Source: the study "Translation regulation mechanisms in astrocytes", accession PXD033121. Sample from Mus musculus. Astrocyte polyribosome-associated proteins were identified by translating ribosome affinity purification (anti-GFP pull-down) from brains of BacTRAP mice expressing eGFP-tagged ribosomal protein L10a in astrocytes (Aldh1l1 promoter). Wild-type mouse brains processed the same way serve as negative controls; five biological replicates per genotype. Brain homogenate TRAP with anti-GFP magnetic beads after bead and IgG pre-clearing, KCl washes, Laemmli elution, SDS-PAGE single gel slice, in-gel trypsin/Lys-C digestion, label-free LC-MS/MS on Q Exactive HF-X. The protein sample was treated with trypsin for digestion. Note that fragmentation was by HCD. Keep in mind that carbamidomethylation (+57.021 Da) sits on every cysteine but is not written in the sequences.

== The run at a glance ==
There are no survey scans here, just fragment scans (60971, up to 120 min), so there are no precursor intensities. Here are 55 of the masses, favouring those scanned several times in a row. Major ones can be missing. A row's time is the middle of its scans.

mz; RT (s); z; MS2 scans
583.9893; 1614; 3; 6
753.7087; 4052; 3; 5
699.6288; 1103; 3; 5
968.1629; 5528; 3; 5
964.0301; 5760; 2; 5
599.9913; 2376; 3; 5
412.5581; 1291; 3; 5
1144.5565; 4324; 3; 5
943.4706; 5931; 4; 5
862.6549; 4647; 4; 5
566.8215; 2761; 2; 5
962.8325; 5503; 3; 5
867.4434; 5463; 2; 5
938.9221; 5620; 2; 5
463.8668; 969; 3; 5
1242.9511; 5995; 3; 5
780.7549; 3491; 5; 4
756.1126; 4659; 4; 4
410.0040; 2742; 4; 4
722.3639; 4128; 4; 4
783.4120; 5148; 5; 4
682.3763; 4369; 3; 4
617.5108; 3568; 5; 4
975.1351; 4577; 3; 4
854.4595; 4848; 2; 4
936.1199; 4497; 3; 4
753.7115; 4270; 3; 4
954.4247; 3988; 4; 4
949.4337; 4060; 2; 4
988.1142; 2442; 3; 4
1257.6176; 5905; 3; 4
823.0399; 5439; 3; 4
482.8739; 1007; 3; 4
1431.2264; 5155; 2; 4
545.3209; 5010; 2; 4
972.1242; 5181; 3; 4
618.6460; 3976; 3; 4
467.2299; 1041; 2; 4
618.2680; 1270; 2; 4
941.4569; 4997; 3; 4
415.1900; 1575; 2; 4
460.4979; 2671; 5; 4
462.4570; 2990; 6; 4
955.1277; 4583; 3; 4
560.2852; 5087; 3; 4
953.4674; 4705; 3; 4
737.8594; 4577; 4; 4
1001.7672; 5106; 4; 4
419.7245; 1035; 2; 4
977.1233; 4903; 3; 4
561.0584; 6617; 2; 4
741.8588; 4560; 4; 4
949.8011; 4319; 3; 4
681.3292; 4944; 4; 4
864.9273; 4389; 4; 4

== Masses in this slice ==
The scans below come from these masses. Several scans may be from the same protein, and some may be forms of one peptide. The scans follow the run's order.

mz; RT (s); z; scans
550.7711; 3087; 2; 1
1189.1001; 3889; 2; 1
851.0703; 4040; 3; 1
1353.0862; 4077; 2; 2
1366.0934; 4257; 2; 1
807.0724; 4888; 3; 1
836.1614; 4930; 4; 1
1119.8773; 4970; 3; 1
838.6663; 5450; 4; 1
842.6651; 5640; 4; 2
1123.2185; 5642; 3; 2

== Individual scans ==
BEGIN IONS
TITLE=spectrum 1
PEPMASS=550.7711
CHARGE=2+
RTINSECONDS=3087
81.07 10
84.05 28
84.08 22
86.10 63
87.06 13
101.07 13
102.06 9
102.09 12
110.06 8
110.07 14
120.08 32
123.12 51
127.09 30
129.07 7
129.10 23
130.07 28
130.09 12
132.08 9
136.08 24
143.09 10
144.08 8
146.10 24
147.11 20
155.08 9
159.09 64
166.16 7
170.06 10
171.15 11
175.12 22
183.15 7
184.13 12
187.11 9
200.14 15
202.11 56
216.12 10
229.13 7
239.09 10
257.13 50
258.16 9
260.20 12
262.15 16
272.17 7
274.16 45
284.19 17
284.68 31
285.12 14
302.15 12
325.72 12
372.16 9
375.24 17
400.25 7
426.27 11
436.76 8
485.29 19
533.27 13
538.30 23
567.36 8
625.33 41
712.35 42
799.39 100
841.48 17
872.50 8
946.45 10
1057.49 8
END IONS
Putative peptide: (+26)-QFSSSYLSR [very likely, 85%]
Source protein: Keratin, type I cytoskeletal 9 (KRT9, P35527, Homo sapiens) (or a close relative), a common contaminant
Peak assignments:
  84.05 Imm-Q-NH3
  86.10 Imm-L/I
  101.07 Imm-Q
  120.08 Imm-F
  127.09 a1
  136.08 Imm-Y
  155.08 b1
  175.12 y1
  262.15 y2
  274.16 a2
  285.12 b2-NH3
  302.15 b2
  372.16 b3-NH3
  375.24 y3
  538.30 y4
  625.33 y5
  799.39 y7

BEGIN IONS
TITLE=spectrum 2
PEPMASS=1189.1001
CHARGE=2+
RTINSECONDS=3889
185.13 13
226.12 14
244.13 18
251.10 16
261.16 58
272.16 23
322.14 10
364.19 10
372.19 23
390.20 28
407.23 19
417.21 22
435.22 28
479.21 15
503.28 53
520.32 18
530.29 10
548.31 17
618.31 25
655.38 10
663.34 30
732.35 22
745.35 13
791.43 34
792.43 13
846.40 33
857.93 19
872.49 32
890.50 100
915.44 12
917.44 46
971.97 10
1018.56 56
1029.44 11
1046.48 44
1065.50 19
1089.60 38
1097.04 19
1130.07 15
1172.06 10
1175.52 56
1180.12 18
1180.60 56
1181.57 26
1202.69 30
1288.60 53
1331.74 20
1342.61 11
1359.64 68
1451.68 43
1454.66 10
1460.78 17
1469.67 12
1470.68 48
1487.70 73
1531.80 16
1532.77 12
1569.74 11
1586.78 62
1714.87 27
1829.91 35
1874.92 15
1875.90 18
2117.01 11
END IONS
Putative peptide: LASYLDKVQALEEANNDLENK [near certain, 99%]
Source protein: Keratin, type I cytoskeletal 9 (KRT9, P35527, Homo sapiens) (or a close relative), a common contaminant
Peak assignments:
  185.13 b2
  244.13 y2-NH3
  251.10 internal SY
  261.16 y2
  272.16 b3
  322.14 internal ASY
  364.19 internal SYL
  372.19 y3-H2O
  390.20 y3
  407.23 a4
  417.21 b4-H2O
  435.22 b4
  479.21 internal SYLD
  503.28 y4
  520.32 a5
  530.29 b5-H2O
  548.31 b5
  618.31 y5
  663.34 b6
  732.35 y6
  791.43 b7
  846.40 y7
  857.93 y15++
  872.49 b8-H2O
  890.50 b8
  917.44 y8
  1018.56 b9
  1029.44 y9-NH3
  1046.48 y9
  1089.60 b10
  1097.04 y19++
  1175.52 y10
  1180.60 prec-NH3++
  1202.69 b11
  1288.60 y11
  1331.74 b12
  1342.61 y12-NH3
  1359.64 y12
  1470.68 y13-NH3
  1487.70 y13
  1531.80 b14
  1569.74 y14-NH3
  1586.78 y14
  1714.87 y15
  1829.91 y16
  1874.92 b17

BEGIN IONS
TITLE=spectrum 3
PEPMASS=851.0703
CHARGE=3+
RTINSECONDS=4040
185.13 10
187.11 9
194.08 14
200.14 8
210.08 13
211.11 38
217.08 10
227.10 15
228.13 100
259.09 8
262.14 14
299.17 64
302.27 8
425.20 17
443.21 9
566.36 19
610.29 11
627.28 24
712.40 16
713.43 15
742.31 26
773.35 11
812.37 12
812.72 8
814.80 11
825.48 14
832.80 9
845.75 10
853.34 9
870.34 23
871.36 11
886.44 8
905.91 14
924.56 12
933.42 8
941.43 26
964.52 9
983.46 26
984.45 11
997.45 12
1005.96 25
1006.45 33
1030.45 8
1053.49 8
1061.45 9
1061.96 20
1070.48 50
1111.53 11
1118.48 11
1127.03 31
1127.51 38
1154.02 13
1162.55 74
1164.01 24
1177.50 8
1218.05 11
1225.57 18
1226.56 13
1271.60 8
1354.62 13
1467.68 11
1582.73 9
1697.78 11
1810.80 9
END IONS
Putative peptide: VQALEEANNDLENKIQDW(ox)YDK [very likely, 90%]
Source protein: Keratin, type I cytoskeletal 9 (KRT9, P35527, Homo sapiens) (or a close relative), a common contaminant
Peak assignments:
  185.13 internal AL
  200.14 a2
  211.11 b2-NH3
  228.13 b2
  259.09 internal EE
  262.14 y2
  299.17 b3
  425.20 y3
  443.21 internal ALEE
  627.28 y4
  742.31 y5
  853.34 y6-NH3
  905.91 y14++
  941.43 y15++
  983.46 y7
  997.45 y16-NH3++
  1005.96 y16++
  1006.45 y16++ isotope
  1061.45 y17-H2O++
  1061.96 y17-NH3++
  1070.48 y17++
  1111.53 y8
  1118.48 y18-NH3++
  1127.03 y18++
  1154.02 y19-NH3++
  1162.55 y19++
  1218.05 y20-NH3++
  1225.57 y9
  1226.56 y20++
  1354.62 y10
  1467.68 y11
  1582.73 y12
  1810.80 y14

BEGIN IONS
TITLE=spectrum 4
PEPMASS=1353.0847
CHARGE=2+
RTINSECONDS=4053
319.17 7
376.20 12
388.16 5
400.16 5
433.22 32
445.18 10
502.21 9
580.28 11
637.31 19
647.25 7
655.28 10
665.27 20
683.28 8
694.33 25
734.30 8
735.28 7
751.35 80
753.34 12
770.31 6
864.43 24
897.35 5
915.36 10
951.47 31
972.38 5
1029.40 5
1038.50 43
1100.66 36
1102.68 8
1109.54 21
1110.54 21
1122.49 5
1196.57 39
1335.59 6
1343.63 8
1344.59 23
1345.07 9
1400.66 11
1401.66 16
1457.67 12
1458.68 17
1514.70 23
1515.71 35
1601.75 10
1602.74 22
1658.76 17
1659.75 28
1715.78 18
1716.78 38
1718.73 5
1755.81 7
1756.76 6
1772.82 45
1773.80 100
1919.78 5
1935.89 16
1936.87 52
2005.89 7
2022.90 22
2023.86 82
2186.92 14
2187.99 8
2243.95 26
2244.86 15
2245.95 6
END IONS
Putative peptide: GGGGSFGYSYGGGSGGGFSASSLGGGFGGGSR [near certain, 99%]
Source protein: Keratin, type I cytoskeletal 9 (KRT9, P35527, Homo sapiens) (or a close relative), a common contaminant
Peak assignments:
  319.17 y3
  376.20 y4
  433.22 y5
  445.18 b6-H2O
  502.21 b7-H2O
  580.28 y6
  637.31 y7
  655.28 a8
  665.27 b8-H2O
  683.28 b8
  694.33 y8
  751.35 y9
  770.31 b9
  864.43 y10
  915.36 b10-H2O
  951.47 y11
  972.38 b11-H2O
  1038.50 y12
  1109.54 y13
  1110.54 y13 isotope
  1196.57 y14
  1343.63 y15
  1400.66 y16
  1401.66 y16 isotope
  1457.67 y17
  1458.68 y17 isotope
  1514.70 y18
  1515.71 y18 isotope
  1601.75 y19
  1658.76 y20
  1659.75 y20 isotope
  1715.78 y21
  1772.82 y22
  2005.89 y24-NH3
  2022.90 y24

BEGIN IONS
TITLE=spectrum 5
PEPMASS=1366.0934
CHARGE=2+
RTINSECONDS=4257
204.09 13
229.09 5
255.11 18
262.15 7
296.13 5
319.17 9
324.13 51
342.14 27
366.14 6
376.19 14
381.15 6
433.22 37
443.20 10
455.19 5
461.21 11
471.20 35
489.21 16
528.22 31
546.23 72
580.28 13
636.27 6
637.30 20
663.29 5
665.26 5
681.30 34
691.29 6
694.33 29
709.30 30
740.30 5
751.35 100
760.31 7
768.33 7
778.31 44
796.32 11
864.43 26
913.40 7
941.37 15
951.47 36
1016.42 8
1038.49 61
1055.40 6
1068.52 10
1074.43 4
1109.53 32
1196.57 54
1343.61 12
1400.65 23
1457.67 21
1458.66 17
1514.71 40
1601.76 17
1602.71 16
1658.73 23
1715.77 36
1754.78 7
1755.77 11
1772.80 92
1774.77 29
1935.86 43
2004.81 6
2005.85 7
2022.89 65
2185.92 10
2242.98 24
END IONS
Compared with scan 4, this peptide measures about 26.02 Da heavier. Shared peaks include that scan's y13, y14, y16, y17, y18, y21, y22 and y24. Shifted by that mass: scan 4's b8 to 709.30, b9 to 796.32.
Putative peptide: (+26)-GGGGSFGYSYGGGSGGGFSASSLGGGFGGGSR [very likely, 85%]
Source protein: Keratin, type I cytoskeletal 9 (KRT9, P35527, Homo sapiens) (or a close relative), a common contaminant
Peak assignments:
  255.11 b4
  262.15 y2
  319.17 y3
  324.13 b5-H2O
  342.14 b5
  376.19 y4
  433.22 y5
  455.19 internal SFGY
  461.21 a6
  471.20 b6-H2O
  489.21 b6
  528.22 b7-H2O
  546.23 b7
  580.28 y6
  637.30 y7
  681.30 a8
  691.29 b8-H2O
  694.33 y8
  709.30 b8
  751.35 y9
  778.31 b9-H2O
  796.32 b9
  864.43 y10
  941.37 b10-H2O
  951.47 y11
  1016.42 b11
  1038.49 y12
  1109.53 y13
  1196.57 y14
  1400.65 y16
  1457.67 y17
  1514.71 y18
  1715.77 y21
  1754.78 y22-H2O
  1755.77 y22-NH3
  1772.80 y22
  1935.86 y23
  2005.85 y24-NH3
  2022.89 y24
  2242.98 y26

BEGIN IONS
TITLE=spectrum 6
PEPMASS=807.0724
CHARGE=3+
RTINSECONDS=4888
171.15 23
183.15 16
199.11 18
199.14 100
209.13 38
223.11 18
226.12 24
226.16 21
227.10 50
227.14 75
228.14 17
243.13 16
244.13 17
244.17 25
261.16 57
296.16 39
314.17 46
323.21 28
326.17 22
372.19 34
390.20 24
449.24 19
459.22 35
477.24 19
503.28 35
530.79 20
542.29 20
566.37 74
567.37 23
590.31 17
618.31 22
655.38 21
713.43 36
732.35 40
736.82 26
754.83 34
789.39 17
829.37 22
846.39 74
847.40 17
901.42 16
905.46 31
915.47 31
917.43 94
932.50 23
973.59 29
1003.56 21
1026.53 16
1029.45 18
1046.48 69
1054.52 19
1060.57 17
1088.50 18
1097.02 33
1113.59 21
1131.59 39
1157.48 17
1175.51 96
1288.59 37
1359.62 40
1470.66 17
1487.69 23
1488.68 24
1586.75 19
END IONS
Against scan 2, the neutral mass is about 42.01 Da heavier. Shared peaks include scan 2's y8, y9, y10, y11, y12, y13, y14 and y19++. Shifted by that mass: scan 2's b2 to 227.14, b3 to 314.17, b4 to 477.24, b5 to 590.31, b8 to 932.50.
Putative peptide: (ac)-LASYLDKVQALEEANNDLENK [likely, 80%]
Source protein: Keratin, type I cytoskeletal 9 (KRT9, P35527, Homo sapiens) (or a close relative), a common contaminant, if the peptide is right
Peak assignments:
  199.14 a2
  209.13 b2-H2O
  227.14 b2
  228.14 internal VQ
  243.13 internal LE
  244.13 y2-NH3
  261.16 y2
  296.16 b3-H2O
  314.17 b3
  372.19 y3-H2O
  390.20 y3
  449.24 a4
  459.22 y8++
  477.24 b4
  503.28 y4
  530.79 b9++
  590.31 b5
  618.31 y5
  732.35 y6
  829.37 y7-NH3
  846.39 y7
  915.47 b8-NH3
  917.43 y8
  932.50 b8
  1029.45 y9-NH3
  1046.48 y9
  1060.57 b9
  1088.50 y19-NH3++
  1097.02 y19++
  1113.59 b10-H2O
  1131.59 b10
  1175.51 y10
  1288.59 y11
  1359.62 y12
  1470.66 y13-NH3
  1487.69 y13
  1586.75 y14

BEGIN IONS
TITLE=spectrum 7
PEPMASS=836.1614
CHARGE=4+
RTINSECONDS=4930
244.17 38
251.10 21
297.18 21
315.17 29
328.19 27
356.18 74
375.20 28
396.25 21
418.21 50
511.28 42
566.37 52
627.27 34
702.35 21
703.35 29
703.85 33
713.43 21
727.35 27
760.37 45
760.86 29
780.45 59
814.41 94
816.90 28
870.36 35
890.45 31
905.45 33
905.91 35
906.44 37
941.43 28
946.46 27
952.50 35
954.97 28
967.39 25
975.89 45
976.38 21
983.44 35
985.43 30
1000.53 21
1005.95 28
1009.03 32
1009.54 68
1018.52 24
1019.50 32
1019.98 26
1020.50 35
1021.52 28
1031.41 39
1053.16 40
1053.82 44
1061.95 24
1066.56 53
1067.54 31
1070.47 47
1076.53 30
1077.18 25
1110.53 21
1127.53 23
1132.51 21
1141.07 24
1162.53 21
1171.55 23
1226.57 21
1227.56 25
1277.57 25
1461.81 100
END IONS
Putative peptide: LASYLDKVQALEEANNDLENKIQDW(ox)YDK [toss-up, 40%]
Source protein: Keratin, type I cytoskeletal 9 (KRT9, P35527, Homo sapiens) (or a close relative), a common contaminant, if the peptide is right
Peak assignments:
  244.17 a3
  627.27 y4
  814.41 b15-H2O++
  870.36 y6
  905.91 y14++
  941.43 y15++
  983.44 y7
  1000.53 b9-H2O
  1005.95 y16++
  1053.16 y26+++
  1061.95 y17-NH3++
  1070.47 y17++
  1162.53 y19++

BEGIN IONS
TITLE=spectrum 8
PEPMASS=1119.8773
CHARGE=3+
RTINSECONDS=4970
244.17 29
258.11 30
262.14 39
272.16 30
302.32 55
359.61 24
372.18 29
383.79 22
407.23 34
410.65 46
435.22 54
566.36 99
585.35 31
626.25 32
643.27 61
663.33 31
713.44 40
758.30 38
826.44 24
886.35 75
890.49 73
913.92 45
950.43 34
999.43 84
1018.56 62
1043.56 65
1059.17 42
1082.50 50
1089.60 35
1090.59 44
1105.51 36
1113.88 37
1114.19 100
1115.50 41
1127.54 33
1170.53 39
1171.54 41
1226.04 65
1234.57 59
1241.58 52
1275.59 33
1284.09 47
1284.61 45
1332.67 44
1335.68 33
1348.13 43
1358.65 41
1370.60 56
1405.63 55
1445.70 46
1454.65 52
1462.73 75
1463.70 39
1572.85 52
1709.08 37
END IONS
Compared with scan 2, the neutral mass is about 980.42 Da heavier. Recurring here: that scan's b3, b4, b6, b8, b9 and b10. Shifted by that mass, divided by the ion's charge: that scan's y2 to 1241.58 (y9 here), y3 to 1370.60 (y10 here), y15++ to 1348.13 (y22++ here).
Putative peptide: LASYLDKVQALEEANNDLENKIQDW(diox)YDK [very likely, 85%]
Source protein: Keratin, type I cytoskeletal 9 (KRT9, P35527, Homo sapiens) (or a close relative), a common contaminant
Peak assignments:
  244.17 a3
  262.14 y2
  272.16 b3
  407.23 a4
  435.22 b4
  626.25 y4-NH3
  643.27 y4
  663.33 b6
  758.30 y5
  886.35 y6
  890.49 b8
  913.92 y14++
  999.43 y7
  1018.56 b9
  1089.60 b10
  1113.88 prec-H2O+++
  1114.19 prec-NH3+++
  1127.54 y8
  1170.53 y19++
  1226.04 y20-NH3++
  1234.57 y20++
  1241.58 y9
  1275.59 y21-NH3++
  1284.09 y21++
  1348.13 y22++
  1370.60 y10

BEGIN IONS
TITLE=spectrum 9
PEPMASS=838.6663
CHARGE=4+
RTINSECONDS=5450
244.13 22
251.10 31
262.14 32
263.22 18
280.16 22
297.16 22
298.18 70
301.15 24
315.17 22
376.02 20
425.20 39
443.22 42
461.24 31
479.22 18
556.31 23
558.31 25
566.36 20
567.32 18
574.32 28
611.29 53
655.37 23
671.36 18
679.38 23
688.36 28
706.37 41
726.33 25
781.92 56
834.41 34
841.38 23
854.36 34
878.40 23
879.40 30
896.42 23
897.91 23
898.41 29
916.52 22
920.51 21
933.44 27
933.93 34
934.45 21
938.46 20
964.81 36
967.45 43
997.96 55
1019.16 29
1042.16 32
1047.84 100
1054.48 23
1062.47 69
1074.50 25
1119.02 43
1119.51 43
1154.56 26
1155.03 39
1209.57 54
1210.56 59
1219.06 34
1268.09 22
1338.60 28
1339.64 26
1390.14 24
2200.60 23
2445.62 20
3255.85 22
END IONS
Putative peptide: (+26)-LASYLDKVQALEEANNDLENKIQDWYDK [very likely, 85%]
Source protein: Keratin, type I cytoskeletal 9 (KRT9, P35527, Homo sapiens) (or a close relative), a common contaminant
Peak assignments:
  244.13 y2-H2O
  251.10 internal SY
  262.14 y2
  280.16 b3-H2O
  298.18 b3
  425.20 y3
  443.22 b4-H2O
  461.24 b4
  479.22 internal SYLD
  556.31 b5-H2O
  558.31 b10++
  574.32 b5
  611.29 y4
  679.38 b12++
  834.41 prec-NH3++++
  854.36 y6
  897.91 y14++
  898.41 y14++ isotope
  916.52 b8
  933.44 y15++
  933.93 y15++ isotope
  967.45 y7
  997.96 y16++
  1047.84 y26+++
  1062.47 y17++
  1119.02 y18++
  1154.56 y19++
  1209.57 y9
  1268.09 y21++

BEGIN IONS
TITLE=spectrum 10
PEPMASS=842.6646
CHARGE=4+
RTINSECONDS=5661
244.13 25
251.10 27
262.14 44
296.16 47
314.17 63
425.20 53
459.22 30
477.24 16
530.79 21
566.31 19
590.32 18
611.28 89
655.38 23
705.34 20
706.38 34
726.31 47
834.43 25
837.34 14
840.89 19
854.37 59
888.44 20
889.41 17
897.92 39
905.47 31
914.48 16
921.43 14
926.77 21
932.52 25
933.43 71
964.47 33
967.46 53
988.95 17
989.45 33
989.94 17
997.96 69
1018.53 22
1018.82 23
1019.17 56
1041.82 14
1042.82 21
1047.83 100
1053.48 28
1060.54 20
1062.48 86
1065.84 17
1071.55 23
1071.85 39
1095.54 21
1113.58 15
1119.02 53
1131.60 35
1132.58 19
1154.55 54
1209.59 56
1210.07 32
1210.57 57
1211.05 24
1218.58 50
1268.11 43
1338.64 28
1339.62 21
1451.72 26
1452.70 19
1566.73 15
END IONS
Relative to scan 9, this peptide measures about 15.99 Da heavier. Shared peaks include scan 9's y14++, y15++, y16++, y17++, y18++, y19++, y21++ and y26+++. Shifted by that mass, divided by the ion's charge: scan 9's b3 to 314.17, b4 to 477.24, b5 to 590.32, b8 to 932.52, b10++ to 566.31.
Putative peptide: (ac)-LASYLDKVQALEEANNDLENKIQDWYDK [very likely, 85%]
Source protein: Keratin, type I cytoskeletal 9 (KRT9, P35527, Homo sapiens) (or a close relative), a common contaminant
Peak assignments:
  244.13 y2-H2O
  251.10 internal SY
  262.14 y2
  296.16 b3-H2O
  314.17 b3
  425.20 y3
  459.22 b4-H2O
  477.24 b4
  530.79 b9++
  566.31 b10++
  590.32 b5
  611.28 y4
  705.34 b6
  726.31 y5
  837.34 y6-NH3
  840.89 y13++
  854.37 y6
  888.44 y22+++
  889.41 y14-NH3++
  897.92 y14++
  914.48 b8-H2O
  926.77 y23+++
  932.52 b8
  933.43 y15++
  964.47 y24+++
  967.46 y7
  988.95 y16-H2O++
  989.45 y16-NH3++
  997.96 y16++
  1018.82 y25+++
  1019.17 y25+++ isotope
  1047.83 y26+++
  1053.48 y17-H2O++
  1062.48 y17++
  1095.54 y8
  1113.58 b10-H2O
  1119.02 y18++
  1131.60 b10
  1154.55 y19++
  1209.59 y9
  1210.07 y20-NH3++
  1210.57 y20-NH3++ isotope
  1218.58 y20++
  1268.11 y21++
  1338.64 y10
  1451.72 y11
  1566.73 y12

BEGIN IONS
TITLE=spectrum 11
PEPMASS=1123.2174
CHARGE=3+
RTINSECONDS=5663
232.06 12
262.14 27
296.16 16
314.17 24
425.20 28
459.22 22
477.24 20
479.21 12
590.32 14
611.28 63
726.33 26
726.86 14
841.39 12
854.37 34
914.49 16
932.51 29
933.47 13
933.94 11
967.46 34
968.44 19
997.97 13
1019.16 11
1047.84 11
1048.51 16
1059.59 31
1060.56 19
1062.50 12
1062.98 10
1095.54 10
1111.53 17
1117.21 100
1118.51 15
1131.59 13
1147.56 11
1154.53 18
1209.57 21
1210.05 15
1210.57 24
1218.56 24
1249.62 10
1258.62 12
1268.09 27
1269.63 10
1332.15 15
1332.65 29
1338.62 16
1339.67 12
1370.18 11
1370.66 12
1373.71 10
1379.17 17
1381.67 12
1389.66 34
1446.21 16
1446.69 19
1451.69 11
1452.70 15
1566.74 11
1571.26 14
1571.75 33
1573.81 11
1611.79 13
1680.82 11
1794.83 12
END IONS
Same neutral mass as scan 10, in a different charge state and at about the same time. Recurring here: scan 10's y10, y12, y16++, y17++, y19++, y20++, y21++ and y26+++.
Putative peptide: (ac)-LASYLDKVQALEEANNDLENKIQDWYDK [very likely, 90%]
Source protein: Keratin, type I cytoskeletal 9 (KRT9, P35527, Homo sapiens) (or a close relative), a common contaminant
Peak assignments:
  262.14 y2
  296.16 b3-H2O
  314.17 b3
  425.20 y3
  459.22 b4-H2O
  477.24 b4
  479.21 internal SYLD
  590.32 b5
  611.28 y4
  854.37 y6
  914.49 b8-H2O
  932.51 b8
  967.46 y7
  997.97 y16++
  1047.84 y26+++
  1060.56 b9
  1062.50 y17++
  1095.54 y8
  1117.21 prec-H2O+++
  1131.59 b10
  1154.53 y19++
  1209.57 y9
  1210.05 y20-NH3++
  1210.57 y9 isotope
  1218.56 y20++
  1268.09 y21++
  1332.15 y22++
  1332.65 y22++ isotope
  1338.62 y10
  1370.18 b24-H2O++
  1370.66 b24-NH3++
  1373.71 b12
  1379.17 b24++
  1389.66 y23++
  1446.21 y24++
  1566.74 y12
  1571.26 y26++
  1571.75 y26++ isotope
  1573.81 b14
  1680.82 y13
  1794.83 y14

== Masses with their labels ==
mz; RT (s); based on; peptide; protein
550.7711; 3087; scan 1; (+26)-QFSSSYLSR; KRT9 of Homo sapiens (or a close relative), a contaminant
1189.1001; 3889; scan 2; LASYLDKVQALEEANNDLENK; KRT9 of Homo sapiens (or a close relative), a contaminant
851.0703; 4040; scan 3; VQALEEANNDLENKIQDW(ox)YDK; KRT9 of Homo sapiens (or a close relative), a contaminant
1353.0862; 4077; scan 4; GGGGSFGYSYGGGSGGGFSASSLGGGFGGGSR; KRT9 of Homo sapiens (or a close relative), a contaminant
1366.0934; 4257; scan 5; (+26)-GGGGSFGYSYGGGSGGGFSASSLGGGFGGGSR; KRT9 of Homo sapiens (or a close relative), a contaminant
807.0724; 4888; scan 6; (ac)-LASYLDKVQALEEANNDLENK (uncertain); KRT9 of Homo sapiens (or a close relative), a contaminant, if the peptide is right
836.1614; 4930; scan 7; LASYLDKVQALEEANNDLENKIQDW(ox)YDK (only a guess); KRT9 of Homo sapiens (or a close relative), a contaminant, if the peptide is right
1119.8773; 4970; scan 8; LASYLDKVQALEEANNDLENKIQDW(diox)YDK; KRT9 of Homo sapiens (or a close relative), a contaminant
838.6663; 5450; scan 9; (+26)-LASYLDKVQALEEANNDLENKIQDWYDK; KRT9 of Homo sapiens (or a close relative), a contaminant
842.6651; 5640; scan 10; (ac)-LASYLDKVQALEEANNDLENKIQDWYDK; KRT9 of Homo sapiens (or a close relative), a contaminant
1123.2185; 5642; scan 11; (ac)-LASYLDKVQALEEANNDLENKIQDWYDK; KRT9 of Homo sapiens (or a close relative), a contaminant

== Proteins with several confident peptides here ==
- Scans 1, 2, 3, 4, 5, 8, 9, 10 and 11: 5 peptides of Keratin, type I cytoskeletal 9 (KRT9, P35527, Homo sapiens), a common contaminant. These scans cover residues 5-13, 64-95 and 164-191 of its 623 residues. Scans 6 and 7 may belong here too.